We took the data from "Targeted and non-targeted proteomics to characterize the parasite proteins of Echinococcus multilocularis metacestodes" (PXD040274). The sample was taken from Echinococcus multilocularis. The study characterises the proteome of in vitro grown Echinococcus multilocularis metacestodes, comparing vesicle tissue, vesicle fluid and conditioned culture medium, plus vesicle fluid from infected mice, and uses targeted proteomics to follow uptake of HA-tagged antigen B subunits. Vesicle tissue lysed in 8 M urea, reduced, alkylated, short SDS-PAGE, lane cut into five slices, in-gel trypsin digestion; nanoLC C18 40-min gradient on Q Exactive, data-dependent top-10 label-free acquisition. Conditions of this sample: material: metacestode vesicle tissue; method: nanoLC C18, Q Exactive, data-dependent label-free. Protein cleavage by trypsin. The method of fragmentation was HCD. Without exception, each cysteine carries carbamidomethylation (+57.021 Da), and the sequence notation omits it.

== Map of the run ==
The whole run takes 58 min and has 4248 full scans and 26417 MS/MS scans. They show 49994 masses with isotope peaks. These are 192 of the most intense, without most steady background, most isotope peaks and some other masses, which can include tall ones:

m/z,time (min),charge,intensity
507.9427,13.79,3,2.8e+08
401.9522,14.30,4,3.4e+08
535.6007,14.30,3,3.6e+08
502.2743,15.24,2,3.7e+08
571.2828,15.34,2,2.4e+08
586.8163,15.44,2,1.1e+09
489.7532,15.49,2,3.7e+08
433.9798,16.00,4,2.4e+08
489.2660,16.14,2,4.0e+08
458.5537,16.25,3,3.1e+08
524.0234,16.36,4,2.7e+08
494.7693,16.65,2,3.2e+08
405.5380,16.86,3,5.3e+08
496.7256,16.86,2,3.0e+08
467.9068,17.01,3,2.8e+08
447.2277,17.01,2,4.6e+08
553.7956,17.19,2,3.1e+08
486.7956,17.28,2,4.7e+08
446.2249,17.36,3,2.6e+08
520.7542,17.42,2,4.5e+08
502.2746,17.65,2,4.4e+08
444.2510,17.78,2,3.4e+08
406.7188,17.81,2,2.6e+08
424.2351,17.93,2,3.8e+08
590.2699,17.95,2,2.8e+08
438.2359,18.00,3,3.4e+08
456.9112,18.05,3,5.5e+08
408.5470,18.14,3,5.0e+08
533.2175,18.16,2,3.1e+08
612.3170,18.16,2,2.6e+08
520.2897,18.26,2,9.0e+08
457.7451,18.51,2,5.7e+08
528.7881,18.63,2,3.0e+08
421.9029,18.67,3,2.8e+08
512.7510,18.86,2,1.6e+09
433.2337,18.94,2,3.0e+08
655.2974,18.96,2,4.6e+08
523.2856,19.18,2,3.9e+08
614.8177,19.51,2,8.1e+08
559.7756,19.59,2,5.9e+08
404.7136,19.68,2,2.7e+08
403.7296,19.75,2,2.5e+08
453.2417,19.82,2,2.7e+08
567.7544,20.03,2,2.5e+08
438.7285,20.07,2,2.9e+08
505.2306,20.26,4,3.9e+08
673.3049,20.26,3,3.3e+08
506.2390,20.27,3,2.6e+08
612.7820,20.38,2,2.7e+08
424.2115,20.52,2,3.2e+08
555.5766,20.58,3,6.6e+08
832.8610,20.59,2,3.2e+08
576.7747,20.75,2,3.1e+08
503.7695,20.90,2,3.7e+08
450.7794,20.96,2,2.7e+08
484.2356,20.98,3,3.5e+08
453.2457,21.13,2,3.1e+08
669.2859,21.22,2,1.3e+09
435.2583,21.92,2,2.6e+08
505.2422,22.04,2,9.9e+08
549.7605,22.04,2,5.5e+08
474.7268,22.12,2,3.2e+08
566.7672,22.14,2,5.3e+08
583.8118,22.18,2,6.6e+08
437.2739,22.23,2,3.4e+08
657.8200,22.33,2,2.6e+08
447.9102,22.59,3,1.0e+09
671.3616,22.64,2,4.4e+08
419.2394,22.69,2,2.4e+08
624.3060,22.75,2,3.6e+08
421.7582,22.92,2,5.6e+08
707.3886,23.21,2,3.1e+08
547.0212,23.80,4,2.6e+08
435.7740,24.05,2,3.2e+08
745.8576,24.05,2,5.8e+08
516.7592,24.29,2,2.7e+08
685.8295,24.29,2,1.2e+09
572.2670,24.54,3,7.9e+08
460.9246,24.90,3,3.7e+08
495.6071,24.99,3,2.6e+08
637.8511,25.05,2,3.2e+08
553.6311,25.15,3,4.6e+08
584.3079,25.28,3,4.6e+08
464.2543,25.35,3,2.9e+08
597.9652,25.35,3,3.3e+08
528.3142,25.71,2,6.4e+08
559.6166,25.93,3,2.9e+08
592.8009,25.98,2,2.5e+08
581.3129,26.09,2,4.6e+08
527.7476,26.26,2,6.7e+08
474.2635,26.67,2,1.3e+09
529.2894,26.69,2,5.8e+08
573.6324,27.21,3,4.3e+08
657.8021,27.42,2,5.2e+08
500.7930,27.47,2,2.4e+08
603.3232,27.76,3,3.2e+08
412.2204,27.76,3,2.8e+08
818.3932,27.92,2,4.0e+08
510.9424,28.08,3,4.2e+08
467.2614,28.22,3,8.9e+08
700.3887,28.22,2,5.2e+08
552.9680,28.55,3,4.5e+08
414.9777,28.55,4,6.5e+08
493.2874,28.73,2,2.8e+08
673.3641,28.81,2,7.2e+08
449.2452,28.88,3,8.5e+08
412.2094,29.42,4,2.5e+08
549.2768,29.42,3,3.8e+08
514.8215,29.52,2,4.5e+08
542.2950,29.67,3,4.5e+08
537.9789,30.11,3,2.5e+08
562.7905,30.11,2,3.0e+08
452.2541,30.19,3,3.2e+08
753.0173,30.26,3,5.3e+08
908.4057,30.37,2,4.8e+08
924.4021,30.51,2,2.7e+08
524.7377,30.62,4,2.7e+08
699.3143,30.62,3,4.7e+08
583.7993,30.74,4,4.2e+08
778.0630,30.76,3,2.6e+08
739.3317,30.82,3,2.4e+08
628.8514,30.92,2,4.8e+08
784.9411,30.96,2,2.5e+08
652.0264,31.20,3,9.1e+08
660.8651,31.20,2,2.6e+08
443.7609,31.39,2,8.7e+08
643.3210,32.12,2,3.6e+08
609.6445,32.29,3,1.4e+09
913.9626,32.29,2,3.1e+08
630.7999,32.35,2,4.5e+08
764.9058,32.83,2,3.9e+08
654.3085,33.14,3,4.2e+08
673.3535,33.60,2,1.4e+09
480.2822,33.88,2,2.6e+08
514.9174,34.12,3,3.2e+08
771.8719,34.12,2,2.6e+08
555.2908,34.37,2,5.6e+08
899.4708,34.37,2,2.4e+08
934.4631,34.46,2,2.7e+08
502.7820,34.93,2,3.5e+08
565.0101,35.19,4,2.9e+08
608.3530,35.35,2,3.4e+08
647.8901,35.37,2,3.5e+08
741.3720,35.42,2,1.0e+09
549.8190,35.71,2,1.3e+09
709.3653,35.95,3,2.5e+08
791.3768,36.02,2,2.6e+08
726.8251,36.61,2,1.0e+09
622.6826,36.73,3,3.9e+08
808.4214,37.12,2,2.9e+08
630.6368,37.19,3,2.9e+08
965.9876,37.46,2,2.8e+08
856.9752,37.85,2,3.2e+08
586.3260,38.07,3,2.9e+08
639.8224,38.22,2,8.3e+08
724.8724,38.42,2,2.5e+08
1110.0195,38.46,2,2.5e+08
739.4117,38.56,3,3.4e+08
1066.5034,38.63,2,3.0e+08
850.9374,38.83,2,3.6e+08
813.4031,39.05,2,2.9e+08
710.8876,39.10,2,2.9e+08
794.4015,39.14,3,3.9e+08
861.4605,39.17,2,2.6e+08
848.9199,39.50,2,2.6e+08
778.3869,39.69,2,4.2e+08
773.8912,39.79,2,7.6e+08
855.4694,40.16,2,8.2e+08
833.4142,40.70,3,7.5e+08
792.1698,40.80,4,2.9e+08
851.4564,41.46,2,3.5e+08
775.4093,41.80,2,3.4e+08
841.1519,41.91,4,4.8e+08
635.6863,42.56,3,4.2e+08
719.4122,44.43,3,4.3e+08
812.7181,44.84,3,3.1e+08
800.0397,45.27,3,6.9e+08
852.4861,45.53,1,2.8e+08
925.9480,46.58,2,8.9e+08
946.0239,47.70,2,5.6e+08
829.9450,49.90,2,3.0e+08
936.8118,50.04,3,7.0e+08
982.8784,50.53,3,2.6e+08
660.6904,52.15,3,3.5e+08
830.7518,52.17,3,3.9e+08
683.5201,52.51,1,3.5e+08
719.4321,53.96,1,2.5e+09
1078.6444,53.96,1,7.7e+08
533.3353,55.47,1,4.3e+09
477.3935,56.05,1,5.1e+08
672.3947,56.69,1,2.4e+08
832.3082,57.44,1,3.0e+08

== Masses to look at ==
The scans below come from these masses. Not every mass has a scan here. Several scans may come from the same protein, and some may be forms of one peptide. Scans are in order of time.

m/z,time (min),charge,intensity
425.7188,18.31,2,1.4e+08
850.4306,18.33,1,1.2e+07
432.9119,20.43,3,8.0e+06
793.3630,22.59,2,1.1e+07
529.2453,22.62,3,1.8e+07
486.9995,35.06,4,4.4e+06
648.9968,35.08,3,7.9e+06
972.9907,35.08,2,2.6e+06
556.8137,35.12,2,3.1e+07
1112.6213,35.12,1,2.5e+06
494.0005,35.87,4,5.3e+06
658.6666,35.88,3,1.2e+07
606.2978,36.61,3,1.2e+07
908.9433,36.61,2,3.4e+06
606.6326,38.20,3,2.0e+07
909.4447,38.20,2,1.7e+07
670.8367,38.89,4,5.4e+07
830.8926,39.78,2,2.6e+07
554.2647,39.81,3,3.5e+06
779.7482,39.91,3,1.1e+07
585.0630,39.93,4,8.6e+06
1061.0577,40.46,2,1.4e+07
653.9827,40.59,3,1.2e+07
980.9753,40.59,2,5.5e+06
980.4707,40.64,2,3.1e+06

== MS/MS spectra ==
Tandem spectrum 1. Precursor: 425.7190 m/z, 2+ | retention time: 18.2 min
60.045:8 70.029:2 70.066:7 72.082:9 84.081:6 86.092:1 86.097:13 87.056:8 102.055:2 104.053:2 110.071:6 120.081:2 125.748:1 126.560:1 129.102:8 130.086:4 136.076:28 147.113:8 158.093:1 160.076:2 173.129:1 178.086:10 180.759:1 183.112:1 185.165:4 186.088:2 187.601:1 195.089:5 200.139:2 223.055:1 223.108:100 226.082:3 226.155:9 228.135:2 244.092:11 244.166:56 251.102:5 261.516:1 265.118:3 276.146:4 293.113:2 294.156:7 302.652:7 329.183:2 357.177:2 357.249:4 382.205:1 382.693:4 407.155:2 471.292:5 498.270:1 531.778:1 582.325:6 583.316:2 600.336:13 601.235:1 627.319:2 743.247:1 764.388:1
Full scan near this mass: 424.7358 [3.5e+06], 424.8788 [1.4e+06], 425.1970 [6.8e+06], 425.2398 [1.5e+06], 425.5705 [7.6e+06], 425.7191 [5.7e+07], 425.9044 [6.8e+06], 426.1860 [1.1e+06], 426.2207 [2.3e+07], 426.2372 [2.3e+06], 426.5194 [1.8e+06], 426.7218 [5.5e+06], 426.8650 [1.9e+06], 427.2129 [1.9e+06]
Top hit: SYENLPK
Probability: 0.99
Lower-ranked matches: none
Marked peaks:
60.045:8 [a_1] 70.029:2 [unassigned] 70.066:7 [imm. P] 72.082:9 [unassigned] 84.081:6 [imm. K-NH3] 86.092:1 [unassigned] 86.097:13 [imm. L/I] 87.056:8 [imm. N] 102.055:2 [imm. E] 104.053:2 [unassigned] 110.071:6 [unassigned] 120.081:2 [unassigned] 125.748:1 [unassigned] 126.560:1 [unassigned] 129.102:8 [y_1-H2O] 130.086:4 [y_1-NH3] 136.076:28 [imm. Y] 147.113:8 [y_1] 158.093:1 [unassigned] 160.076:2 [unassigned] 173.129:1 [unassigned] 178.086:10 [unassigned] 180.759:1 [unassigned] 183.112:1 [unassigned] 185.165:4 [unassigned] 186.088:2 [unassigned] 187.601:1 [unassigned] 195.089:5 [unassigned] 200.139:2 [int. NL-CO] 223.055:1 [unassigned] 223.108:100 [a_2] 226.082:3 [int. EN-H2O] 226.155:9 [y_2-H2O] 228.135:2 [int. NL] 244.092:11 [int. EN] 244.166:56 [y_2] 251.102:5 [b_2] 261.516:1 [unassigned] 265.118:3 [int. YE-CO] 276.146:4 [unassigned] 293.113:2 [int. YE] 294.156:7 [unassigned] 302.652:7 [unassigned] 329.183:2 [unassigned] 357.177:2 [int. ENL] 357.249:4 [y_3] 382.205:1 [y_6++] 382.693:4 [unassigned] 407.155:2 [int. YEN] 471.292:5 [y_4] 498.270:1 [unassigned] 531.778:1 [unassigned] 582.325:6 [y_5-H2O] 583.316:2 [unassigned] 600.336:13 [y_5] 601.235:1 [unassigned] 627.319:2 [unassigned] 743.247:1 [unassigned] 764.388:1 [unassigned]

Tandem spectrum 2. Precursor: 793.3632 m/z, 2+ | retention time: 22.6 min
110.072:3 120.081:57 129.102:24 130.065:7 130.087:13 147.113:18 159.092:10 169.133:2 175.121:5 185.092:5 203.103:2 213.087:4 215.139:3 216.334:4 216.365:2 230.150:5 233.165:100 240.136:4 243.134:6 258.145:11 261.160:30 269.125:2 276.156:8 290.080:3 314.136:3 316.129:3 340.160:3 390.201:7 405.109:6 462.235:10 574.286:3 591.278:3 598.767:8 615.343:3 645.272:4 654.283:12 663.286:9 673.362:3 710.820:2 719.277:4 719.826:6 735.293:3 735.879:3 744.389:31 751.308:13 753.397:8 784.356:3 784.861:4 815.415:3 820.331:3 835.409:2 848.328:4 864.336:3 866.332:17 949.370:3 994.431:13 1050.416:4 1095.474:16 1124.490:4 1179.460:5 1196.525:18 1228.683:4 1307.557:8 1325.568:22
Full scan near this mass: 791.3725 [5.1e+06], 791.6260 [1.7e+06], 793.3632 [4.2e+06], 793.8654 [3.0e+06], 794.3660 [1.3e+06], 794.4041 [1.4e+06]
Top hit: FIETTKDCEWEK
Probability: 0.99
Lower-ranked matches: none
Marked peaks:
110.072:3 [unassigned] 120.081:57 [imm. F] 129.102:24 [y_1-H2O] 130.065:7 [unassigned] 130.087:13 [y_1-NH3] 147.113:18 [y_1] 159.092:10 [imm. W] 169.133:2 [unassigned] 175.121:5 [unassigned] 185.092:5 [int. TT-H2O] 203.103:2 [int. TT] 213.087:4 [unassigned] 215.139:3 [int. IE-CO] 216.334:4 [unassigned] 216.365:2 [unassigned] 230.150:5 [int. TK] 233.165:100 [a_2] 240.136:4 [unassigned] 243.134:6 [int. IE] 258.145:11 [y_2-H2O] 261.160:30 [b_2] 269.125:2 [unassigned] 276.156:8 [y_2] 290.080:3 [int. CE] 314.136:3 [unassigned] 316.129:3 [int. EW] 340.160:3 [unassigned] 390.201:7 [b_3] 405.109:6 [int. DCE] 462.235:10 [y_3] 574.286:3 [b_5-H2O] 591.278:3 [y_4] 598.767:8 [y_9++] 615.343:3 [unassigned] 645.272:4 [unassigned] 654.283:12 [y_10-H2O++] 663.286:9 [y_10++] 673.362:3 [unassigned] 710.820:2 [y_11-H2O++] 719.277:4 [unassigned] 719.826:6 [y_11++] 735.293:3 [unassigned] 735.879:3 [unassigned] 744.389:31 [unassigned] 751.308:13 [y_5] 753.397:8 [unassigned] 784.356:3 [precursor-H2O++] 784.861:4 [precursor-H2O++ 13C] 815.415:3 [unassigned] 820.331:3 [unassigned] 835.409:2 [unassigned] 848.328:4 [y_6-H2O] 864.336:3 [unassigned] 866.332:17 [y_6] 949.370:3 [unassigned] 994.431:13 [y_7] 1050.416:4 [unassigned] 1095.474:16 [y_8] 1124.490:4 [b_9] 1179.460:5 [unassigned] 1196.525:18 [y_9] 1228.683:4 [unassigned] 1307.557:8 [y_10-H2O] 1325.568:22 [y_10]

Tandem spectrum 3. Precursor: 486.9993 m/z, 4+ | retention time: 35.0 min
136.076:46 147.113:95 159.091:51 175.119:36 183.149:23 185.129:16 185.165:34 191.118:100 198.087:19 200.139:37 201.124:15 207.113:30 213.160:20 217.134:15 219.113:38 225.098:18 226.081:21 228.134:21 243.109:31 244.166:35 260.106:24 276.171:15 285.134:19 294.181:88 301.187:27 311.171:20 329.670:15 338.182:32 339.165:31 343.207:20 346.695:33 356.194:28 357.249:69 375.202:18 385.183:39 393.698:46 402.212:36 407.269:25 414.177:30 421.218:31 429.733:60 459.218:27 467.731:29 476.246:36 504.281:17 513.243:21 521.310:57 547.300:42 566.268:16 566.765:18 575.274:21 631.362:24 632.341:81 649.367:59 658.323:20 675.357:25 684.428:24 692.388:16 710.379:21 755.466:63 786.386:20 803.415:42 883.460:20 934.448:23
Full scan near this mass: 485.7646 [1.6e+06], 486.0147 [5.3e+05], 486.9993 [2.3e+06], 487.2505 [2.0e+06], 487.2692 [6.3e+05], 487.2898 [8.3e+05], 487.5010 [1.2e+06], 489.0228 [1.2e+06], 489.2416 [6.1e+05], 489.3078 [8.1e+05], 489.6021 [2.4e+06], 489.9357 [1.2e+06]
Top hit: KRFDQQMQSFQNLFK
Probability: 0.99
Lower-ranked matches: none
Marked peaks:
136.076:46 [unassigned] 147.113:95 [y_1] 159.091:51 [unassigned] 175.119:36 [unassigned] 183.149:23 [unassigned] 185.129:16 [unassigned] 185.165:34 [unassigned] 191.118:100 [unassigned] 198.087:19 [unassigned] 200.139:37 [int. NL-CO] 201.124:15 [unassigned] 207.113:30 [unassigned] 213.160:20 [unassigned] 217.134:15 [unassigned] 219.113:38 [unassigned] 225.098:18 [unassigned] 226.081:21 [unassigned] 228.134:21 [int. NL] 243.109:31 [int. QN] 244.166:35 [unassigned] 260.106:24 [int. QM] 276.171:15 [y_2-H2O] 285.134:19 [unassigned] 294.181:88 [y_2] 301.187:27 [unassigned] 311.171:20 [unassigned] 329.670:15 [b_5-NH3++] 338.182:32 [b_5++] 339.165:31 [unassigned] 343.207:20 [unassigned] 346.695:33 [unassigned] 356.194:28 [int. QNL] 357.249:69 [unassigned] 375.202:18 [int. NLF] 385.183:39 [unassigned] 393.698:46 [b_6-NH3++] 402.212:36 [b_6++] 407.269:25 [y_3] 414.177:30 [unassigned] 421.218:31 [unassigned] 429.733:60 [unassigned] 459.218:27 [b_7-NH3++] 467.731:29 [b_7++] 476.246:36 [unassigned] 504.281:17 [y_4-NH3] 513.243:21 [unassigned] 521.310:57 [y_4] 547.300:42 [b_4] 566.268:16 [b_9-H2O++] 566.765:18 [b_9-NH3++] 575.274:21 [b_9++] 631.362:24 [unassigned] 632.341:81 [y_5-NH3] 649.367:59 [y_5] 658.323:20 [b_5-NH3] 675.357:25 [b_5] 684.428:24 [unassigned] 692.388:16 [unassigned] 710.379:21 [unassigned] 755.466:63 [unassigned] 786.386:20 [b_6-NH3] 803.415:42 [b_6] 883.460:20 [y_7] 934.448:23 [b_7]

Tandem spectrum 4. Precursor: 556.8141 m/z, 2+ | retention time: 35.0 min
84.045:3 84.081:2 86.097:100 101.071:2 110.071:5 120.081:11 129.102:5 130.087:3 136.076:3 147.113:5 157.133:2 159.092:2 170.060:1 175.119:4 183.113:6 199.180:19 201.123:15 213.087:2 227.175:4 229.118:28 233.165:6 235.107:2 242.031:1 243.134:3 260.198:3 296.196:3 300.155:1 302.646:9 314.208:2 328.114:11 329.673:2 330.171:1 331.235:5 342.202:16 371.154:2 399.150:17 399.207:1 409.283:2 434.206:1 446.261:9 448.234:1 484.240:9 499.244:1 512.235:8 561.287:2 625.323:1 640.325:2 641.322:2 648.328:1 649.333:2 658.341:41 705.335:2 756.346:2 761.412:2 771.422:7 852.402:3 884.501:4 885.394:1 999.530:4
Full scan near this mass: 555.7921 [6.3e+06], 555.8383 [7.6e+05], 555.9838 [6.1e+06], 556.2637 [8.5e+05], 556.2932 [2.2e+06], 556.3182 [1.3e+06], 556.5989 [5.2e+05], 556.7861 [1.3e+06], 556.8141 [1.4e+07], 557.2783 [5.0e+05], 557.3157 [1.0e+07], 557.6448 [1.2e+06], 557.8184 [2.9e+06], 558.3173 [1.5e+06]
Top hit: IDLLPDDALK
Probability: 0.99
Lower-ranked matches: none
Marked peaks:
84.045:3 [unassigned] 84.081:2 [imm. K-NH3] 86.097:100 [imm. L/I] 101.071:2 [unassigned] 110.071:5 [unassigned] 120.081:11 [unassigned] 129.102:5 [y_1-H2O] 130.087:3 [y_1-NH3] 136.076:3 [unassigned] 147.113:5 [y_1] 157.133:2 [unassigned] 159.092:2 [unassigned] 170.060:1 [unassigned] 175.119:4 [unassigned] 183.113:6 [unassigned] 199.180:19 [int. LL-CO] 201.123:15 [a_2] 213.087:2 [int. PD] 227.175:4 [int. LL] 229.118:28 [b_2] 233.165:6 [unassigned] 235.107:2 [unassigned] 242.031:1 [unassigned] 243.134:3 [unassigned] 260.198:3 [y_2] 296.196:3 [unassigned] 300.155:1 [int. DAL] 302.646:9 [unassigned] 314.208:2 [a_3] 328.114:11 [int. PDD] 329.673:2 [y_6++] 330.171:1 [unassigned] 331.235:5 [y_3] 342.202:16 [b_3] 371.154:2 [unassigned] 399.150:17 [int. PDDA] 399.207:1 [unassigned] 409.283:2 [unassigned] 434.206:1 [unassigned] 446.261:9 [y_4] 448.234:1 [unassigned] 484.240:9 [unassigned] 499.244:1 [unassigned] 512.235:8 [int. PDDAL] 561.287:2 [y_5] 625.323:1 [unassigned] 640.325:2 [y_6-H2O] 641.322:2 [unassigned] 648.328:1 [unassigned] 649.333:2 [unassigned] 658.341:41 [y_6] 705.335:2 [unassigned] 756.346:2 [unassigned] 761.412:2 [unassigned] 771.422:7 [y_7] 852.402:3 [unassigned] 884.501:4 [y_8] 885.394:1 [unassigned] 999.530:4 [y_9]

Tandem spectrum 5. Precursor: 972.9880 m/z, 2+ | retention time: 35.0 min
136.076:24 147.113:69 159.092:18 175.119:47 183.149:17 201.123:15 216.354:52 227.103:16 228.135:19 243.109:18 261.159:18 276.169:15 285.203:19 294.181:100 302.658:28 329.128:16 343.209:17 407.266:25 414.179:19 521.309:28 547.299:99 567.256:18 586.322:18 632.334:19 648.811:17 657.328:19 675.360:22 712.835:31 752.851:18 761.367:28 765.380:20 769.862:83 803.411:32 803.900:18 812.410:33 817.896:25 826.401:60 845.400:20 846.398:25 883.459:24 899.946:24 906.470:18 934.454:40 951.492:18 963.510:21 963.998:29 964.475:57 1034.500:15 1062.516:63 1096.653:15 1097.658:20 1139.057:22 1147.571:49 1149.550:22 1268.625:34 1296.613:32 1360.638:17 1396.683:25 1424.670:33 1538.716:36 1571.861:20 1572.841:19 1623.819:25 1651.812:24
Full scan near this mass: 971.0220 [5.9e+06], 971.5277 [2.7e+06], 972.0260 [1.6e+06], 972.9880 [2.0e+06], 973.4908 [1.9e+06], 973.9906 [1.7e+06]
The same neutral mass as scan 3, at another charge and at about the same time. Shared peaks include scan 3's b_5, b_6, b_7, y_1, y_2, y_3, y_4 and y_7.
Top hit: KRFDQQMQSFQNLFK
Probability: 0.99
Lower-ranked matches: none
Marked peaks:
136.076:24 [unassigned] 147.113:69 [y_1] 159.092:18 [unassigned] 175.119:47 [unassigned] 183.149:17 [unassigned] 201.123:15 [unassigned] 216.354:52 [unassigned] 227.103:16 [unassigned] 228.135:19 [int. NL] 243.109:18 [int. QN] 261.159:18 [int. LF] 276.169:15 [y_2-H2O] 285.203:19 [b_2] 294.181:100 [y_2] 302.658:28 [unassigned] 329.128:16 [unassigned] 343.209:17 [unassigned] 407.266:25 [y_3] 414.179:19 [unassigned] 521.309:28 [y_4] 547.299:99 [b_4] 567.256:18 [unassigned] 586.322:18 [unassigned] 632.334:19 [y_5-NH3] 648.811:17 [b_10++] 657.328:19 [unassigned] 675.360:22 [b_5] 712.835:31 [b_11++] 752.851:18 [unassigned] 761.367:28 [unassigned] 765.380:20 [unassigned] 769.862:83 [b_12++] 803.411:32 [b_6] 803.900:18 [unassigned] 812.410:33 [unassigned] 817.896:25 [b_13-NH3++] 826.401:60 [b_13++] 845.400:20 [unassigned] 846.398:25 [unassigned] 883.459:24 [y_7] 899.946:24 [b_14++] 906.470:18 [unassigned] 934.454:40 [b_7] 951.492:18 [unassigned] 963.510:21 [unassigned] 963.998:29 [precursor-H2O++] 964.475:57 [precursor-NH3++] 1034.500:15 [unassigned] 1062.516:63 [b_8] 1096.653:15 [unassigned] 1097.658:20 [unassigned] 1139.057:22 [unassigned] 1147.571:49 [unassigned] 1149.550:22 [b_9] 1268.625:34 [a_10] 1296.613:32 [b_10] 1360.638:17 [unassigned] 1396.683:25 [a_11] 1424.670:33 [b_11] 1538.716:36 [b_12] 1571.861:20 [unassigned] 1572.841:19 [unassigned] 1623.819:25 [unassigned] 1651.812:24 [b_13]

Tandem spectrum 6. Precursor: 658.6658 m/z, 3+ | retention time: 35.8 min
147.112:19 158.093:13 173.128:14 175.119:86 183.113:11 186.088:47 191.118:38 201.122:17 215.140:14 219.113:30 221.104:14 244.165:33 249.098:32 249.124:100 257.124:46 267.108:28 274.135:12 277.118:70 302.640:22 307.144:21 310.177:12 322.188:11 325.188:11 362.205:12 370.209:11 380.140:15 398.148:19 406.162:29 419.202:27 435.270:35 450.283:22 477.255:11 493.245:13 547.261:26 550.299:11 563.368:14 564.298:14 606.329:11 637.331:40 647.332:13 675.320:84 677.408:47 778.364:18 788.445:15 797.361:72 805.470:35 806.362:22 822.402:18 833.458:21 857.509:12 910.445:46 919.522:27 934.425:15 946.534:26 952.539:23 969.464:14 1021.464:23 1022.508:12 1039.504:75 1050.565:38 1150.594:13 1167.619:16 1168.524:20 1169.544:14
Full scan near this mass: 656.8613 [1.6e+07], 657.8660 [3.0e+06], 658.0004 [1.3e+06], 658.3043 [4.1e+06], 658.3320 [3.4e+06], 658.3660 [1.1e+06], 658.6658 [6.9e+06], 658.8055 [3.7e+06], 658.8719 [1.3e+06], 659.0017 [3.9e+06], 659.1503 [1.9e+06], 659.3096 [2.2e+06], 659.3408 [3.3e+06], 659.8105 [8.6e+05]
Top hit: RFDQQMQSFQNLFKR as its M+1 isotope
Probability: 0.99
Lower-ranked matches: none
Marked peaks:
147.112:19 [unassigned] 158.093:13 [y_1-NH3] 173.128:14 [unassigned] 175.119:86 [y_1] 183.113:11 [unassigned] 186.088:47 [unassigned] 191.118:38 [unassigned] 201.122:17 [unassigned] 215.140:14 [unassigned] 219.113:30 [unassigned] 221.104:14 [unassigned] 244.165:33 [unassigned] 249.098:32 [unassigned] 249.124:100 [unassigned] 257.124:46 [unassigned] 267.108:28 [unassigned] 274.135:12 [b_4++] 277.118:70 [unassigned] 302.640:22 [unassigned] 307.144:21 [unassigned] 310.177:12 [unassigned] 322.188:11 [unassigned] 325.188:11 [unassigned] 362.205:12 [unassigned] 370.209:11 [unassigned] 380.140:15 [unassigned] 398.148:19 [unassigned] 406.162:29 [unassigned] 419.202:27 [b_3] 435.270:35 [unassigned] 450.283:22 [y_3] 477.255:11 [unassigned] 493.245:13 [unassigned] 547.261:26 [b_4] 550.299:11 [unassigned] 563.368:14 [y_4] 564.298:14 [unassigned] 606.329:11 [unassigned] 637.331:40 [unassigned] 647.332:13 [unassigned] 675.320:84 [b_5] 677.408:47 [y_5] 778.364:18 [a_6] 788.445:15 [y_6-NH3] 797.361:72 [unassigned] 805.470:35 [y_6] 806.362:22 [b_6] 822.402:18 [unassigned] 833.458:21 [unassigned] 857.509:12 [unassigned] 910.445:46 [unassigned] 919.522:27 [unassigned] 934.425:15 [b_7] 946.534:26 [unassigned] 952.539:23 [y_7] 969.464:14 [unassigned] 1021.464:23 [b_8] 1022.508:12 [unassigned] 1039.504:75 [unassigned] 1050.565:38 [unassigned] 1150.594:13 [y_9-NH3] 1167.619:16 [y_9] 1168.524:20 [b_9] 1169.544:14 [unassigned]

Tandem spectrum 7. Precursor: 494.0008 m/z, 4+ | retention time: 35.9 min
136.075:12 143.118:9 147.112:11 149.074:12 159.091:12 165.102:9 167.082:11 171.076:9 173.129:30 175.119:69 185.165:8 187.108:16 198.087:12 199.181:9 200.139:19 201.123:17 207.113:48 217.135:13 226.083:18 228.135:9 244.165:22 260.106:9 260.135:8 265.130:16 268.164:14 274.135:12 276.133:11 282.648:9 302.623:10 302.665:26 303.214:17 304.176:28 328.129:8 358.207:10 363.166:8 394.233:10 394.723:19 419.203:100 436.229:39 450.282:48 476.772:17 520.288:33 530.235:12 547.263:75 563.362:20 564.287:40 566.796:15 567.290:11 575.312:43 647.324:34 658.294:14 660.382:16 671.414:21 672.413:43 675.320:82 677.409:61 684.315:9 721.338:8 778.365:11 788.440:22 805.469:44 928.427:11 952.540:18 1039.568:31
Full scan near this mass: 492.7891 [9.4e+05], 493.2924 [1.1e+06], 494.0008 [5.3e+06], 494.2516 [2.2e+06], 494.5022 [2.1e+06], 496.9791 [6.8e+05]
Top hit: RFDQQMQSFQNLFKR
Probability: 0.99
Lower-ranked matches: none
Marked peaks:
136.075:12 [unassigned] 143.118:9 [unassigned] 147.112:11 [unassigned] 149.074:12 [unassigned] 159.091:12 [unassigned] 165.102:9 [unassigned] 167.082:11 [unassigned] 171.076:9 [unassigned] 173.129:30 [unassigned] 175.119:69 [y_1] 185.165:8 [unassigned] 187.108:16 [unassigned] 198.087:12 [unassigned] 199.181:9 [unassigned] 200.139:19 [int. NL-CO] 201.123:17 [unassigned] 207.113:48 [unassigned] 217.135:13 [unassigned] 226.083:18 [unassigned] 228.135:9 [int. NL] 244.165:22 [unassigned] 260.106:9 [int. QM] 260.135:8 [unassigned] 265.130:16 [b_4-H2O++] 268.164:14 [unassigned] 274.135:12 [b_4++] 276.133:11 [int. FQ] 282.648:9 [unassigned] 302.623:10 [unassigned] 302.665:26 [unassigned] 303.214:17 [y_2] 304.176:28 [b_2] 328.129:8 [unassigned] 358.207:10 [unassigned] 363.166:8 [int. QSF] 394.233:10 [unassigned] 394.723:19 [y_6-NH3++] 419.203:100 [b_3] 436.229:39 [unassigned] 450.282:48 [y_3] 476.772:17 [y_7++] 520.288:33 [y_8++] 530.235:12 [b_4-NH3] 547.263:75 [b_4] 563.362:20 [y_4] 564.287:40 [unassigned] 566.796:15 [unassigned] 567.290:11 [unassigned] 575.312:43 [y_9-H2O++] 647.324:34 [a_5] 658.294:14 [b_5-NH3] 660.382:16 [y_5-NH3] 671.414:21 [unassigned] 672.413:43 [unassigned] 675.320:82 [b_5] 677.409:61 [y_5] 684.315:9 [unassigned] 721.338:8 [unassigned] 778.365:11 [unassigned] 788.440:22 [y_6-NH3] 805.469:44 [y_6] 928.427:11 [unassigned] 952.540:18 [y_7] 1039.568:31 [y_8]

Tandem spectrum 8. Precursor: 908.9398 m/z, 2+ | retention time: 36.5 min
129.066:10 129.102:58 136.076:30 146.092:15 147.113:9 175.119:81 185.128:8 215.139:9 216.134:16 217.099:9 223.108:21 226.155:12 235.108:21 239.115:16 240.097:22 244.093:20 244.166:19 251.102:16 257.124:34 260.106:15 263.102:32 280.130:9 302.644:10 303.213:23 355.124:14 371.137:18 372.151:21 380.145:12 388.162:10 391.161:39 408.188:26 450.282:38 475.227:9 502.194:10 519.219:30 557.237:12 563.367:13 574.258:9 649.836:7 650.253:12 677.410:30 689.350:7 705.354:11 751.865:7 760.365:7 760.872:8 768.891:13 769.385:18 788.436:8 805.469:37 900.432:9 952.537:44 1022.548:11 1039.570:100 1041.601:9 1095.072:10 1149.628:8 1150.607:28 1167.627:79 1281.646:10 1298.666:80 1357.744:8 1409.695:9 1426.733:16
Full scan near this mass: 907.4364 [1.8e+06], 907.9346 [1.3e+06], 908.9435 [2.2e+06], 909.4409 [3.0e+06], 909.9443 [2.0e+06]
Relative to scan 7, this peptide measures about 156.11 Da lighter. Shared peaks include that scan's y_1, y_2, y_3, y_4, y_5, y_6, y_7 and y_8. Moved by the same mass: that scan's b_4 to 391.161 (b_3 here), b_5 to 519.219 (b_4 here).
Top hit: FDQQMQSFQNLFKR
Probability: 0.99
Lower-ranked matches: none
Marked peaks:
129.066:10 [unassigned] 129.102:58 [unassigned] 136.076:30 [unassigned] 146.092:15 [unassigned] 147.113:9 [unassigned] 175.119:81 [y_1] 185.128:8 [unassigned] 215.139:9 [unassigned] 216.134:16 [unassigned] 217.099:9 [unassigned] 223.108:21 [unassigned] 226.155:12 [unassigned] 235.108:21 [a_2] 239.115:16 [unassigned] 240.097:22 [unassigned] 244.093:20 [int. DQ] 244.166:19 [unassigned] 251.102:16 [unassigned] 257.124:34 [int. QQ] 260.106:15 [int. QM] 263.102:32 [b_2] 280.130:9 [unassigned] 302.644:10 [unassigned] 303.213:23 [y_2] 355.124:14 [unassigned] 371.137:18 [unassigned] 372.151:21 [int. DQQ] 380.145:12 [unassigned] 388.162:10 [int. QQM] 391.161:39 [b_3] 408.188:26 [unassigned] 450.282:38 [y_3] 475.227:9 [unassigned] 502.194:10 [b_4-NH3] 519.219:30 [b_4] 557.237:12 [unassigned] 563.367:13 [y_4] 574.258:9 [unassigned] 649.836:7 [y_10++] 650.253:12 [unassigned] 677.410:30 [y_5] 689.350:7 [unassigned] 705.354:11 [y_11-NH3++] 751.865:7 [unassigned] 760.365:7 [unassigned] 760.872:8 [unassigned] 768.891:13 [y_12-H2O++] 769.385:18 [y_12-NH3++] 788.436:8 [y_6-NH3] 805.469:37 [y_6] 900.432:9 [precursor-NH3++] 952.537:44 [y_7] 1022.548:11 [y_8-NH3] 1039.570:100 [y_8] 1041.601:9 [unassigned] 1095.072:10 [unassigned] 1149.628:8 [unassigned] 1150.607:28 [y_9-NH3] 1167.627:79 [y_9] 1281.646:10 [y_10-NH3] 1298.666:80 [y_10] 1357.744:8 [unassigned] 1409.695:9 [y_11-NH3] 1426.733:16 [y_11]

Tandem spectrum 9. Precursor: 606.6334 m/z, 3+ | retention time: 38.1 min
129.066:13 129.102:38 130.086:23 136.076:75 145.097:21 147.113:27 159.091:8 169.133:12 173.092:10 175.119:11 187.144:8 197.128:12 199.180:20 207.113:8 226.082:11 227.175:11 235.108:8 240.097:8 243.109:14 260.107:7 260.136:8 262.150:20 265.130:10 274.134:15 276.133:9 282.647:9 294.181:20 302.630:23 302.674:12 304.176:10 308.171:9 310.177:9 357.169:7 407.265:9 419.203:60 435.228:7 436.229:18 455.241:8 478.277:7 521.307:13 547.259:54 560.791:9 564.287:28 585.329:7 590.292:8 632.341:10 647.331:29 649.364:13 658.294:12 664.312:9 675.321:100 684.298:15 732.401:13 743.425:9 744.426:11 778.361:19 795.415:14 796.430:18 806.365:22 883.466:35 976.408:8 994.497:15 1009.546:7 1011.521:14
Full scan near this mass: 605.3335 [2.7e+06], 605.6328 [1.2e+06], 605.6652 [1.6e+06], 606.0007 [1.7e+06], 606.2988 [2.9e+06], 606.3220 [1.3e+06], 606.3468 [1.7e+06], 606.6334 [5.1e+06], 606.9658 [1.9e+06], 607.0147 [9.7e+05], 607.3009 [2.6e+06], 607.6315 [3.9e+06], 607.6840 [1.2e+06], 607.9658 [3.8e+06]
Top hit: RFDQQMQSFQNLFK as its M+1 isotope
Probability: 0.99
Lower-ranked matches: none
Marked peaks:
129.066:13 [unassigned] 129.102:38 [y_1-H2O] 130.086:23 [y_1-NH3] 136.076:75 [unassigned] 145.097:21 [unassigned] 147.113:27 [y_1] 159.091:8 [unassigned] 169.133:12 [unassigned] 173.092:10 [unassigned] 175.119:11 [unassigned] 187.144:8 [unassigned] 197.128:12 [unassigned] 199.180:20 [unassigned] 207.113:8 [int. SF-CO] 226.082:11 [unassigned] 227.175:11 [unassigned] 235.108:8 [int. SF] 240.097:8 [unassigned] 243.109:14 [int. QN] 260.107:7 [int. QM] 260.136:8 [unassigned] 262.150:20 [unassigned] 265.130:10 [b_4-H2O++] 274.134:15 [b_4++] 276.133:9 [int. FQ] 282.647:9 [unassigned] 294.181:20 [y_2] 302.630:23 [unassigned] 302.674:12 [unassigned] 304.176:10 [b_2] 308.171:9 [unassigned] 310.177:9 [unassigned] 357.169:7 [unassigned] 407.265:9 [y_3] 419.203:60 [b_3] 435.228:7 [unassigned] 436.229:18 [unassigned] 455.241:8 [unassigned] 478.277:7 [unassigned] 521.307:13 [y_4] 547.259:54 [b_4] 560.791:9 [unassigned] 564.287:28 [unassigned] 585.329:7 [unassigned] 590.292:8 [unassigned] 632.341:10 [y_5-NH3] 647.331:29 [unassigned] 649.364:13 [y_5] 658.294:12 [b_5-NH3] 664.312:9 [unassigned] 675.321:100 [b_5] 684.298:15 [unassigned] 732.401:13 [unassigned] 743.425:9 [unassigned] 744.426:11 [unassigned] 778.361:19 [a_6] 795.415:14 [unassigned] 796.430:18 [y_6] 806.365:22 [b_6] 883.466:35 [y_7] 976.408:8 [unassigned] 994.497:15 [y_8-NH3] 1009.546:7 [unassigned] 1011.521:14 [y_8]

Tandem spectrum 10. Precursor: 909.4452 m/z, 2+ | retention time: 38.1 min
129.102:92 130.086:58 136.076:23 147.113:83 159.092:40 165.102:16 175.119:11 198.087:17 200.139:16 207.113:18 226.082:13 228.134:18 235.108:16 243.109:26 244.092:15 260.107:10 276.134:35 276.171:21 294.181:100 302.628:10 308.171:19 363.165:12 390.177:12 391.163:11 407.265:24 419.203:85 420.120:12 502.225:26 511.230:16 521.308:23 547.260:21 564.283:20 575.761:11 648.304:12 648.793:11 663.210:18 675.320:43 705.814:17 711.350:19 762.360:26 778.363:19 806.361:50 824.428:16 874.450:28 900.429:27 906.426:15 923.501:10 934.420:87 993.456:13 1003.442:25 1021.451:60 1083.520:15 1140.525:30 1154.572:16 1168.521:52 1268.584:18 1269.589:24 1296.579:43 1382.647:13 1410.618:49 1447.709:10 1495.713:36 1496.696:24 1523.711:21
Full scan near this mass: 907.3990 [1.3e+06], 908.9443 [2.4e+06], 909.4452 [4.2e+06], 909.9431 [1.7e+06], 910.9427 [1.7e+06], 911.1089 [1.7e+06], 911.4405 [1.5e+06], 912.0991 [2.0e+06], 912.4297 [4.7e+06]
Top hit: RFDQQMQSFQNLFK as its M+1 isotope
Probability: 0.99
Lower-ranked matches: none
Marked peaks:
129.102:92 [y_1-H2O] 130.086:58 [y_1-NH3] 136.076:23 [unassigned] 147.113:83 [y_1] 159.092:40 [unassigned] 165.102:16 [unassigned] 175.119:11 [unassigned] 198.087:17 [unassigned] 200.139:16 [int. NL-CO] 207.113:18 [int. SF-CO] 226.082:13 [unassigned] 228.134:18 [int. NL] 235.108:16 [int. SF] 243.109:26 [int. QN] 244.092:15 [int. DQ] 260.107:10 [int. QM] 276.134:35 [int. FQ] 276.171:21 [y_2-H2O] 294.181:100 [y_2] 302.628:10 [unassigned] 308.171:19 [unassigned] 363.165:12 [int. QSF] 390.177:12 [int. FQN] 391.163:11 [int. FDQ] 407.265:24 [y_3] 419.203:85 [b_3] 420.120:12 [unassigned] 502.225:26 [b_8-H2O++] 511.230:16 [b_8++] 521.308:23 [y_4] 547.260:21 [b_4] 564.283:20 [unassigned] 575.761:11 [b_9-H2O++] 648.304:12 [unassigned] 648.793:11 [b_10++] 663.210:18 [unassigned] 675.320:43 [b_5] 705.814:17 [b_11++] 711.350:19 [unassigned] 762.360:26 [b_12++] 778.363:19 [a_6] 806.361:50 [b_6] 824.428:16 [unassigned] 874.450:28 [unassigned] 900.429:27 [precursor-NH3++] 906.426:15 [a_7] 923.501:10 [unassigned] 934.420:87 [b_7] 993.456:13 [a_8] 1003.442:25 [b_8-H2O] 1021.451:60 [b_8] 1083.520:15 [unassigned] 1140.525:30 [a_9] 1154.572:16 [unassigned] 1168.521:52 [b_9] 1268.584:18 [a_10] 1269.589:24 [a_10 13C] 1296.579:43 [b_10] 1382.647:13 [unassigned] 1410.618:49 [b_11] 1447.709:10 [unassigned] 1495.713:36 [a_12] 1496.696:24 [y_12-NH3] 1523.711:21 [b_12]

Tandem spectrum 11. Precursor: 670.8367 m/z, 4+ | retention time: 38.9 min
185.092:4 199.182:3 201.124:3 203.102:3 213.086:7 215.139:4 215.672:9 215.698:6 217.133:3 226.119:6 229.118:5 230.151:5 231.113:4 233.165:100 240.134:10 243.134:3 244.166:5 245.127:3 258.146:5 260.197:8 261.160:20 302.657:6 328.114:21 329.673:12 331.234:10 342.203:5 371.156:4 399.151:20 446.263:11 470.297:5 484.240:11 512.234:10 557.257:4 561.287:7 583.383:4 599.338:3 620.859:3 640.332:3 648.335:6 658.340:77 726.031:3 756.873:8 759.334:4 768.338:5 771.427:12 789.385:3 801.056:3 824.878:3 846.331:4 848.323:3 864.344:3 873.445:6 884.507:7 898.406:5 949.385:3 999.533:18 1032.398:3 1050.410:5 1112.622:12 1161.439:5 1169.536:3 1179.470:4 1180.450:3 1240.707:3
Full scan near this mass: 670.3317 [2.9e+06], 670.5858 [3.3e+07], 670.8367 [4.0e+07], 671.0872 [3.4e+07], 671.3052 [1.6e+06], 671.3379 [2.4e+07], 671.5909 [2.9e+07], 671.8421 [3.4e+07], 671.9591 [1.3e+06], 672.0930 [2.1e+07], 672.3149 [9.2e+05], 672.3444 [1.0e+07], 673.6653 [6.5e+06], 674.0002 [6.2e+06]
Top hit: FIETTKDCEWEKIDLLPDDALK as its M+1 isotope
Probability: 0.99
Lower-ranked matches: none
Marked peaks:
185.092:4 [int. PD-CO] 199.182:3 [unassigned] 201.124:3 [int. ID-CO] 203.102:3 [int. TT] 213.086:7 [int. PD] 215.139:4 [int. IE-CO] 215.672:9 [unassigned] 215.698:6 [unassigned] 217.133:3 [unassigned] 226.119:6 [unassigned] 229.118:5 [int. ID] 230.151:5 [int. TK] 231.113:4 [unassigned] 233.165:100 [a_2] 240.134:10 [int. EK-H2O] 243.134:3 [int. IE] 244.166:5 [unassigned] 245.127:3 [unassigned] 258.146:5 [int. EK] 260.197:8 [y_2] 261.160:20 [b_2] 302.657:6 [unassigned] 328.114:21 [int. PDD] 329.673:12 [y_6++] 331.234:10 [y_3] 342.203:5 [int. IDL] 371.156:4 [unassigned] 399.151:20 [int. PDDA] 446.263:11 [y_4] 470.297:5 [int. KIDL] 484.240:11 [unassigned] 512.234:10 [int. PDDAL] 557.257:4 [unassigned] 561.287:7 [y_5] 583.383:4 [unassigned] 599.338:3 [unassigned] 620.859:3 [y_11++] 640.332:3 [y_6-H2O] 648.335:6 [unassigned] 658.340:77 [y_6] 726.031:3 [unassigned] 756.873:8 [unassigned] 759.334:4 [unassigned] 768.338:5 [unassigned] 771.427:12 [y_7] 789.385:3 [unassigned] 801.056:3 [unassigned] 824.878:3 [unassigned] 846.331:4 [unassigned] 848.323:3 [unassigned] 864.344:3 [unassigned] 873.445:6 [unassigned] 884.507:7 [y_8] 898.406:5 [b_14++] 949.385:3 [unassigned] 999.533:18 [y_9] 1032.398:3 [unassigned] 1050.410:5 [unassigned] 1112.622:12 [y_10] 1161.439:5 [unassigned] 1169.536:3 [unassigned] 1179.470:4 [unassigned] 1180.450:3 [unassigned] 1240.707:3 [y_11]

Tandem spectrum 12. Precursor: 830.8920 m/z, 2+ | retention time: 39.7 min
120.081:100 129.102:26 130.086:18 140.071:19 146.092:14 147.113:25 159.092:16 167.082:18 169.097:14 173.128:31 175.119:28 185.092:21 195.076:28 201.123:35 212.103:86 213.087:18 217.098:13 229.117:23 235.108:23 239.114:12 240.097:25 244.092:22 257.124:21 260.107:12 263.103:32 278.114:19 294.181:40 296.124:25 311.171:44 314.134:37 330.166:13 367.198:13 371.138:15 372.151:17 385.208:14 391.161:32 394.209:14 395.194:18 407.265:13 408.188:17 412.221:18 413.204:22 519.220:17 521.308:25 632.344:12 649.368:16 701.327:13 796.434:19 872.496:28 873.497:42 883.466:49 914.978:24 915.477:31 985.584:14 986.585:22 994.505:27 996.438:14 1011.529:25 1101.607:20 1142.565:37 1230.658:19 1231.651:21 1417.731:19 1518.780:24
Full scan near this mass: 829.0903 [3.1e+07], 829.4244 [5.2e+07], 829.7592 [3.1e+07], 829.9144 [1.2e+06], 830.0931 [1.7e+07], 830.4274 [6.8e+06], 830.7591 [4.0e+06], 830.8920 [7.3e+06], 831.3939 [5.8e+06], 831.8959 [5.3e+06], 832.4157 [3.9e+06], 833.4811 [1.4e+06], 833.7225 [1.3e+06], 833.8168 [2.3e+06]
Relative to scan 8, this peptide measures about 156.10 Da lighter. Shared peaks include scan 8's b_2, b_3 and b_4. Moved by the same mass: that scan's y_2 to 147.113 (y_1 here), y_3 to 294.181 (y_2 here), y_4 to 407.265 (y_3 here), y_5 to 521.308 (y_4 here), y_6 to 649.368 (y_5 here).
Top hit: FDQQMQSFQNLFK
Probability: 0.99
Lower-ranked matches: none
Marked peaks:
120.081:100 [imm. F] 129.102:26 [y_1-H2O] 130.086:18 [y_1-NH3] 140.071:19 [unassigned] 146.092:14 [unassigned] 147.113:25 [y_1] 159.092:16 [unassigned] 167.082:18 [unassigned] 169.097:14 [unassigned] 173.128:31 [unassigned] 175.119:28 [unassigned] 185.092:21 [unassigned] 195.076:28 [unassigned] 201.123:35 [unassigned] 212.103:86 [unassigned] 213.087:18 [unassigned] 217.098:13 [unassigned] 229.117:23 [unassigned] 235.108:23 [a_2] 239.114:12 [unassigned] 240.097:25 [unassigned] 244.092:22 [unassigned] 257.124:21 [unassigned] 260.107:12 [unassigned] 263.103:32 [b_2] 278.114:19 [unassigned] 294.181:40 [y_2] 296.124:25 [unassigned] 311.171:44 [unassigned] 314.134:37 [unassigned] 330.166:13 [unassigned] 367.198:13 [unassigned] 371.138:15 [unassigned] 372.151:17 [int. DQQ] 385.208:14 [unassigned] 391.161:32 [b_3] 394.209:14 [unassigned] 395.194:18 [unassigned] 407.265:13 [y_3] 408.188:17 [unassigned] 412.221:18 [unassigned] 413.204:22 [unassigned] 519.220:17 [b_4] 521.308:25 [y_4] 632.344:12 [y_5-NH3] 649.368:16 [y_5] 701.327:13 [unassigned] 796.434:19 [y_6] 872.496:28 [unassigned] 873.497:42 [unassigned] 883.466:49 [y_7] 914.978:24 [unassigned] 915.477:31 [unassigned] 985.584:14 [unassigned] 986.585:22 [unassigned] 994.505:27 [y_8-NH3] 996.438:14 [unassigned] 1011.529:25 [y_8] 1101.607:20 [unassigned] 1142.565:37 [y_9] 1230.658:19 [unassigned] 1231.651:21 [unassigned] 1417.731:19 [unassigned] 1518.780:24 [unassigned]

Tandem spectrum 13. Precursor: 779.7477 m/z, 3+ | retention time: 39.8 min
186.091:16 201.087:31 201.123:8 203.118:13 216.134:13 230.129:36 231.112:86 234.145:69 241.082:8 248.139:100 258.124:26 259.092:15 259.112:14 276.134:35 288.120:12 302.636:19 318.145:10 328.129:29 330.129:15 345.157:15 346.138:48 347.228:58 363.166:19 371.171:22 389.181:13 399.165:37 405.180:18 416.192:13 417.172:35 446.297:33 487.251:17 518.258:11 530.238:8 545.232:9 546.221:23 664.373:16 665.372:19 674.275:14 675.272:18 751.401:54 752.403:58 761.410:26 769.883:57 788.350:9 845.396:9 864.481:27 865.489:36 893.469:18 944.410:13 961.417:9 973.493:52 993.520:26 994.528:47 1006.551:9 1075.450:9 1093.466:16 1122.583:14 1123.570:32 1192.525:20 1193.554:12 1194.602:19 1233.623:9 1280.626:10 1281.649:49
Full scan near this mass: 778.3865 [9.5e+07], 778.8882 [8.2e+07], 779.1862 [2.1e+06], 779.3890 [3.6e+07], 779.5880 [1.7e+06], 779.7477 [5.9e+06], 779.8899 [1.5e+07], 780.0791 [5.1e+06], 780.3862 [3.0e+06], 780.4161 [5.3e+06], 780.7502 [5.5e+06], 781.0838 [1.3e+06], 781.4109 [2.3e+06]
Top hit: ALSHELELLTSGIPDSLEREK
Probability: 0.60
Lower-ranked matches: none
Marked peaks:
186.091:16 [unassigned] 201.087:31 [unassigned] 201.123:8 [unassigned] 203.118:13 [unassigned] 216.134:13 [unassigned] 230.129:36 [unassigned] 231.112:86 [unassigned] 234.145:69 [unassigned] 241.082:8 [unassigned] 248.139:100 [unassigned] 258.124:26 [unassigned] 259.092:15 [unassigned] 259.112:14 [unassigned] 276.134:35 [unassigned] 288.120:12 [unassigned] 302.636:19 [unassigned] 318.145:10 [unassigned] 328.129:29 [unassigned] 330.129:15 [unassigned] 345.157:15 [unassigned] 346.138:48 [unassigned] 347.228:58 [unassigned] 363.166:19 [unassigned] 371.171:22 [unassigned] 389.181:13 [unassigned] 399.165:37 [unassigned] 405.180:18 [unassigned] 416.192:13 [unassigned] 417.172:35 [unassigned] 446.297:33 [unassigned] 487.251:17 [y_8++] 518.258:11 [unassigned] 530.238:8 [unassigned] 545.232:9 [unassigned] 546.221:23 [unassigned] 664.373:16 [unassigned] 665.372:19 [unassigned] 674.275:14 [unassigned] 675.272:18 [unassigned] 751.401:54 [unassigned] 752.403:58 [unassigned] 761.410:26 [y_6] 769.883:57 [unassigned] 788.350:9 [unassigned] 845.396:9 [unassigned] 864.481:27 [unassigned] 865.489:36 [unassigned] 893.469:18 [b_8] 944.410:13 [unassigned] 961.417:9 [unassigned] 973.493:52 [y_8] 993.520:26 [unassigned] 994.528:47 [unassigned] 1006.551:9 [b_9] 1075.450:9 [unassigned] 1093.466:16 [unassigned] 1122.583:14 [unassigned] 1123.570:32 [unassigned] 1192.525:20 [unassigned] 1193.554:12 [unassigned] 1194.602:19 [unassigned] 1233.623:9 [unassigned] 1280.626:10 [unassigned] 1281.649:49 [unassigned]
Probably co-isolated: QFSAEEISSMVLSK, charge 2, m/z 778.39; its peaks: y_2 234.145, b_2 276.134, y_3 347.228, b_3 363.166, y_4 446.297, y_7 751.401, y_8 864.481, y_9 993.520

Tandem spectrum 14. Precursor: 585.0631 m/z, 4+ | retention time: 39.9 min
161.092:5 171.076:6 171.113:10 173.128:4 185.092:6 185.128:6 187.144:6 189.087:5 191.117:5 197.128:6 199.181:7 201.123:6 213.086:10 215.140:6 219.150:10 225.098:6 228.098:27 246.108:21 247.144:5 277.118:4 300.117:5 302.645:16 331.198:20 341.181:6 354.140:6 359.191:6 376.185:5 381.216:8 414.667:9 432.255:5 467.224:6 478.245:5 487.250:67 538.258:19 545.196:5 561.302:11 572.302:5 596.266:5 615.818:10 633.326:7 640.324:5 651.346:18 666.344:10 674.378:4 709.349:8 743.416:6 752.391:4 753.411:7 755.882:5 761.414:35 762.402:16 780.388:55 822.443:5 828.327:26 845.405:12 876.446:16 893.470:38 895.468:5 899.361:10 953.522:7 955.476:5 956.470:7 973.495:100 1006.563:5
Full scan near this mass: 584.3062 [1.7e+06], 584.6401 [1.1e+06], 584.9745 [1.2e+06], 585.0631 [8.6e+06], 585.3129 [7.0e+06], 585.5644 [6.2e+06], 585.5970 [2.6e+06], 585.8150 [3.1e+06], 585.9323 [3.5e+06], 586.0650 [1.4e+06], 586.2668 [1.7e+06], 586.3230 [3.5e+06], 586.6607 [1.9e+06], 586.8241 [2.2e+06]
Top hit: ALSHELELLTSGIPDSLEREK
Probability: 0.99
Lower-ranked matches: none
Marked peaks:
161.092:5 [int. TS-CO] 171.076:6 [int. TS-H2O] 171.113:10 [int. GI] 173.128:4 [int. LS-CO] 185.092:6 [int. PD-CO] 185.128:6 [b_2] 187.144:6 [int. LT-CO] 189.087:5 [int. TS] 191.117:5 [unassigned] 197.128:6 [int. LT-H2O] 199.181:7 [unassigned] 201.123:6 [int. LS] 213.086:10 [int. PD] 215.140:6 [int. LT] 219.150:10 [unassigned] 225.098:6 [int. SH] 228.098:27 [int. TSG-H2O] 246.108:21 [int. TSG] 247.144:5 [unassigned] 277.118:4 [unassigned] 300.117:5 [int. PDS] 302.645:16 [unassigned] 331.198:20 [unassigned] 341.181:6 [unassigned] 354.140:6 [int. SHE] 359.191:6 [int. LTSG] 376.185:5 [unassigned] 381.216:8 [unassigned] 414.667:9 [unassigned] 432.255:5 [y_3] 467.224:6 [int. LSHE] 478.245:5 [y_8-H2O++] 487.250:67 [y_8++] 538.258:19 [b_5] 545.196:5 [unassigned] 561.302:11 [y_4] 572.302:5 [y_10++] 596.266:5 [unassigned] 615.818:10 [y_11++] 633.326:7 [unassigned] 640.324:5 [unassigned] 651.346:18 [b_6] 666.344:10 [y_12++] 674.378:4 [y_5] 709.349:8 [unassigned] 743.416:6 [unassigned] 752.391:4 [a_7] 753.411:7 [unassigned] 755.882:5 [unassigned] 761.414:35 [y_6] 762.402:16 [unassigned] 780.388:55 [b_7] 822.443:5 [unassigned] 828.327:26 [unassigned] 845.405:12 [unassigned] 876.446:16 [y_7] 893.470:38 [b_8] 895.468:5 [unassigned] 899.361:10 [unassigned] 953.522:7 [unassigned] 955.476:5 [y_8-H2O] 956.470:7 [y_8-NH3] 973.495:100 [y_8] 1006.563:5 [b_9]

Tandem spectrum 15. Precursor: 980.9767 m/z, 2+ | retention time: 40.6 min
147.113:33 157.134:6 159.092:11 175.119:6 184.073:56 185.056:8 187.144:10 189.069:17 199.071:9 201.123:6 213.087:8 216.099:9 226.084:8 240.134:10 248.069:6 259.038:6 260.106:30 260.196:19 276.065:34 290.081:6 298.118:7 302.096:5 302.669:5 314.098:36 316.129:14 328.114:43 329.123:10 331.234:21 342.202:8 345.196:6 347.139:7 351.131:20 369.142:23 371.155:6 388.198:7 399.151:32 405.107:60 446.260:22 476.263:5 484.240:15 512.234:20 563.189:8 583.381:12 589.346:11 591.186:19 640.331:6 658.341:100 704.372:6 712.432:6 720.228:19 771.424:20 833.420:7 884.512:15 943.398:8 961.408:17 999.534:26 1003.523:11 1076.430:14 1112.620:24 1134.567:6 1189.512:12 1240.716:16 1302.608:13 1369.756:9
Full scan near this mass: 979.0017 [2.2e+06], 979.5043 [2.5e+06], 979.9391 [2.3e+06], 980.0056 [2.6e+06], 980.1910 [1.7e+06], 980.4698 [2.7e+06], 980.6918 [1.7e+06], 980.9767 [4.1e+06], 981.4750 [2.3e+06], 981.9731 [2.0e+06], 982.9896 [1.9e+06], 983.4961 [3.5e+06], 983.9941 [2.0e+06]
Top hit: DCEWEKIDLLPDDALK as its M+1 isotope
Probability: 0.99
Lower-ranked matches: none
Marked peaks:
147.113:33 [y_1] 157.134:6 [unassigned] 159.092:11 [imm. W] 175.119:6 [unassigned] 184.073:56 [unassigned] 185.056:8 [unassigned] 187.144:10 [unassigned] 189.069:17 [unassigned] 199.071:9 [unassigned] 201.123:6 [unassigned] 213.087:8 [int. PD] 216.099:9 [unassigned] 226.084:8 [unassigned] 240.134:10 [unassigned] 248.069:6 [a_2] 259.038:6 [unassigned] 260.106:30 [unassigned] 260.196:19 [y_2] 276.065:34 [b_2] 290.081:6 [int. CE] 298.118:7 [int. EW-H2O] 302.096:5 [int. DDA] 302.669:5 [unassigned] 314.098:36 [unassigned] 316.129:14 [int. EW] 328.114:43 [int. PDD] 329.123:10 [unassigned] 331.234:21 [y_3] 342.202:8 [int. IDL] 345.196:6 [unassigned] 347.139:7 [unassigned] 351.131:20 [unassigned] 369.142:23 [unassigned] 371.155:6 [unassigned] 388.198:7 [unassigned] 399.151:32 [int. PDDA] 405.107:60 [b_3] 446.260:22 [y_4] 476.263:5 [unassigned] 484.240:15 [unassigned] 512.234:20 [int. PDDAL] 563.189:8 [a_4] 583.381:12 [unassigned] 589.346:11 [unassigned] 591.186:19 [b_4] 640.331:6 [y_6-H2O] 658.341:100 [y_6] 704.372:6 [unassigned] 712.432:6 [unassigned] 720.228:19 [b_5] 771.424:20 [y_7] 833.420:7 [unassigned] 884.512:15 [y_8] 943.398:8 [b_7-H2O] 961.408:17 [b_7] 999.534:26 [y_9] 1003.523:11 [unassigned] 1076.430:14 [b_8] 1112.620:24 [y_10] 1134.567:6 [unassigned] 1189.512:12 [b_9] 1240.716:16 [y_11] 1302.608:13 [b_10] 1369.756:9 [y_12]

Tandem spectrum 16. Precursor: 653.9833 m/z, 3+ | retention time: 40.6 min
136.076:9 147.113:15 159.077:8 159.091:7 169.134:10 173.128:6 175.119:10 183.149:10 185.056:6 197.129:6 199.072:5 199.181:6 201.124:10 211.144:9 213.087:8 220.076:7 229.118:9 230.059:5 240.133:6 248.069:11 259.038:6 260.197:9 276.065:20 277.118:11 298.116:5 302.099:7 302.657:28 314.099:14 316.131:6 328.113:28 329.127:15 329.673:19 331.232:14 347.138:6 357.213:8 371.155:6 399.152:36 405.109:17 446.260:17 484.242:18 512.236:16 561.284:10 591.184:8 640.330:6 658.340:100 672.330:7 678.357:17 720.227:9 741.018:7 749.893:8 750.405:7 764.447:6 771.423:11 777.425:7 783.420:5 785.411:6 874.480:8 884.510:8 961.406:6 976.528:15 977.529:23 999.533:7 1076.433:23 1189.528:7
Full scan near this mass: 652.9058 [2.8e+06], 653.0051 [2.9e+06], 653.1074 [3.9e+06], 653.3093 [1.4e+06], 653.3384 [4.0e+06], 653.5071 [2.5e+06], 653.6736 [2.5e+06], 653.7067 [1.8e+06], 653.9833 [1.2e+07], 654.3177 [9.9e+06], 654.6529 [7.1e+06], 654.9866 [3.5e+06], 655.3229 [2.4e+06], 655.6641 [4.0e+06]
Against scan 4, this peptide measures about 847.31 Da heavier. The peaks in common include that scan's y_3, y_4, y_5, y_6, y_6++, y_7, y_8 and y_9. Shifted by that mass: scan 4's b_2 to 1076.433 (b_8 here), b_3 to 1189.528 (b_9 here).
Top hit: DCEWEKIDLLPDDALK
Probability: 0.99
Lower-ranked matches: none
Marked peaks:
136.076:9 [unassigned] 147.113:15 [y_1] 159.077:8 [unassigned] 159.091:7 [imm. W] 169.134:10 [unassigned] 173.128:6 [unassigned] 175.119:10 [unassigned] 183.149:10 [int. LP-CO] 185.056:6 [unassigned] 197.129:6 [unassigned] 199.072:5 [unassigned] 199.181:6 [unassigned] 201.124:10 [int. ID-CO] 211.144:9 [int. LP] 213.087:8 [int. PD] 220.076:7 [unassigned] 229.118:9 [int. ID] 230.059:5 [unassigned] 240.133:6 [unassigned] 248.069:11 [a_2] 259.038:6 [unassigned] 260.197:9 [y_2] 276.065:20 [b_2] 277.118:11 [unassigned] 298.116:5 [int. EW-H2O] 302.099:7 [int. DDA] 302.657:28 [unassigned] 314.099:14 [unassigned] 316.131:6 [int. EW] 328.113:28 [int. PDD] 329.127:15 [unassigned] 329.673:19 [y_6++] 331.232:14 [y_3] 347.138:6 [unassigned] 357.213:8 [int. KID] 371.155:6 [unassigned] 399.152:36 [int. PDDA] 405.109:17 [b_3] 446.260:17 [y_4] 484.242:18 [unassigned] 512.236:16 [int. PDDAL] 561.284:10 [y_5] 591.184:8 [b_4] 640.330:6 [y_6-H2O] 658.340:100 [y_6] 672.330:7 [unassigned] 678.357:17 [unassigned] 720.227:9 [b_5] 741.018:7 [unassigned] 749.893:8 [unassigned] 750.405:7 [unassigned] 764.447:6 [unassigned] 771.423:11 [y_7] 777.425:7 [unassigned] 783.420:5 [unassigned] 785.411:6 [unassigned] 874.480:8 [unassigned] 884.510:8 [y_8] 961.406:6 [b_7] 976.528:15 [unassigned] 977.529:23 [unassigned] 999.533:7 [y_9] 1076.433:23 [b_8] 1189.528:7 [b_9]

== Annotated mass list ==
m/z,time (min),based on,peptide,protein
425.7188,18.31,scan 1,SYENLPK,UTP--glucose-1-phosphate uridylyltransferase (A0A068Y7S5)
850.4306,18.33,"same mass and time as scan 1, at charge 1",SYENLPK,UTP--glucose-1-phosphate uridylyltransferase (A0A068Y7S5)
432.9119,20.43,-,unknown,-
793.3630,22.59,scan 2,FIETTKDCEWEK,UTP--glucose-1-phosphate uridylyltransferase (A0A068Y7S5)
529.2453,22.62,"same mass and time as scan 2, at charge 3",FIETTKDCEWEK,UTP--glucose-1-phosphate uridylyltransferase (A0A068Y7S5)
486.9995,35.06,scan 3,KRFDQQMQSFQNLFK,UTP--glucose-1-phosphate uridylyltransferase (A0A068Y7S5)
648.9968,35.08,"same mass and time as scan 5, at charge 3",KRFDQQMQSFQNLFK,UTP--glucose-1-phosphate uridylyltransferase (A0A068Y7S5)
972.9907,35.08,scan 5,KRFDQQMQSFQNLFK,UTP--glucose-1-phosphate uridylyltransferase (A0A068Y7S5)
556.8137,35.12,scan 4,IDLLPDDALK,UTP--glucose-1-phosphate uridylyltransferase (A0A068Y7S5)
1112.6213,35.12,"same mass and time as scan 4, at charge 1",IDLLPDDALK,UTP--glucose-1-phosphate uridylyltransferase (A0A068Y7S5)
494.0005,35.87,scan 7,RFDQQMQSFQNLFKR,UTP--glucose-1-phosphate uridylyltransferase (A0A068Y7S5)
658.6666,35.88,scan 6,RFDQQMQSFQNLFKR as its M+1 isotope,UTP--glucose-1-phosphate uridylyltransferase (A0A068Y7S5)
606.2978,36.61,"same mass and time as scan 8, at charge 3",FDQQMQSFQNLFKR,UTP--glucose-1-phosphate uridylyltransferase (A0A068Y7S5)
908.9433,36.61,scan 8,FDQQMQSFQNLFKR,UTP--glucose-1-phosphate uridylyltransferase (A0A068Y7S5)
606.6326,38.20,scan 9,RFDQQMQSFQNLFK as its M+1 isotope,UTP--glucose-1-phosphate uridylyltransferase (A0A068Y7S5)
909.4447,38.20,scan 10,RFDQQMQSFQNLFK as its M+1 isotope,UTP--glucose-1-phosphate uridylyltransferase (A0A068Y7S5)
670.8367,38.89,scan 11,FIETTKDCEWEKIDLLPDDALK as its M+1 isotope,UTP--glucose-1-phosphate uridylyltransferase (A0A068Y7S5)
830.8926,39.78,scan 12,FDQQMQSFQNLFK,UTP--glucose-1-phosphate uridylyltransferase (A0A068Y7S5)
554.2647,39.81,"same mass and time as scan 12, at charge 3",FDQQMQSFQNLFK,UTP--glucose-1-phosphate uridylyltransferase (A0A068Y7S5)
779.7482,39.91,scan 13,ALSHELELLTSGIPDSLEREK (uncertain),"UTP--glucose-1-phosphate uridylyltransferase (A0A068Y7S5), if the peptide is right"
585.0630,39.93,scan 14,ALSHELELLTSGIPDSLEREK,UTP--glucose-1-phosphate uridylyltransferase (A0A068Y7S5)
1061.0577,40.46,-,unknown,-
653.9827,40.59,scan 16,DCEWEKIDLLPDDALK,UTP--glucose-1-phosphate uridylyltransferase (A0A068Y7S5)
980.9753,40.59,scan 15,DCEWEKIDLLPDDALK as its M+1 isotope,UTP--glucose-1-phosphate uridylyltransferase (A0A068Y7S5)
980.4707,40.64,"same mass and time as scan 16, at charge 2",DCEWEKIDLLPDDALK,UTP--glucose-1-phosphate uridylyltransferase (A0A068Y7S5)

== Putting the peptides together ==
- Scans 1, 2, 3, 4, 5, 6, 7, 8, 9, 10, 11, 12, 14, 15 and 16: 11 peptides of UTP--glucose-1-phosphate uridylyltransferase (EmuJ_000843500, A0A068Y7S5). These scans cover residues 15-80 of its 507 residues. Scan 13 may belong here too.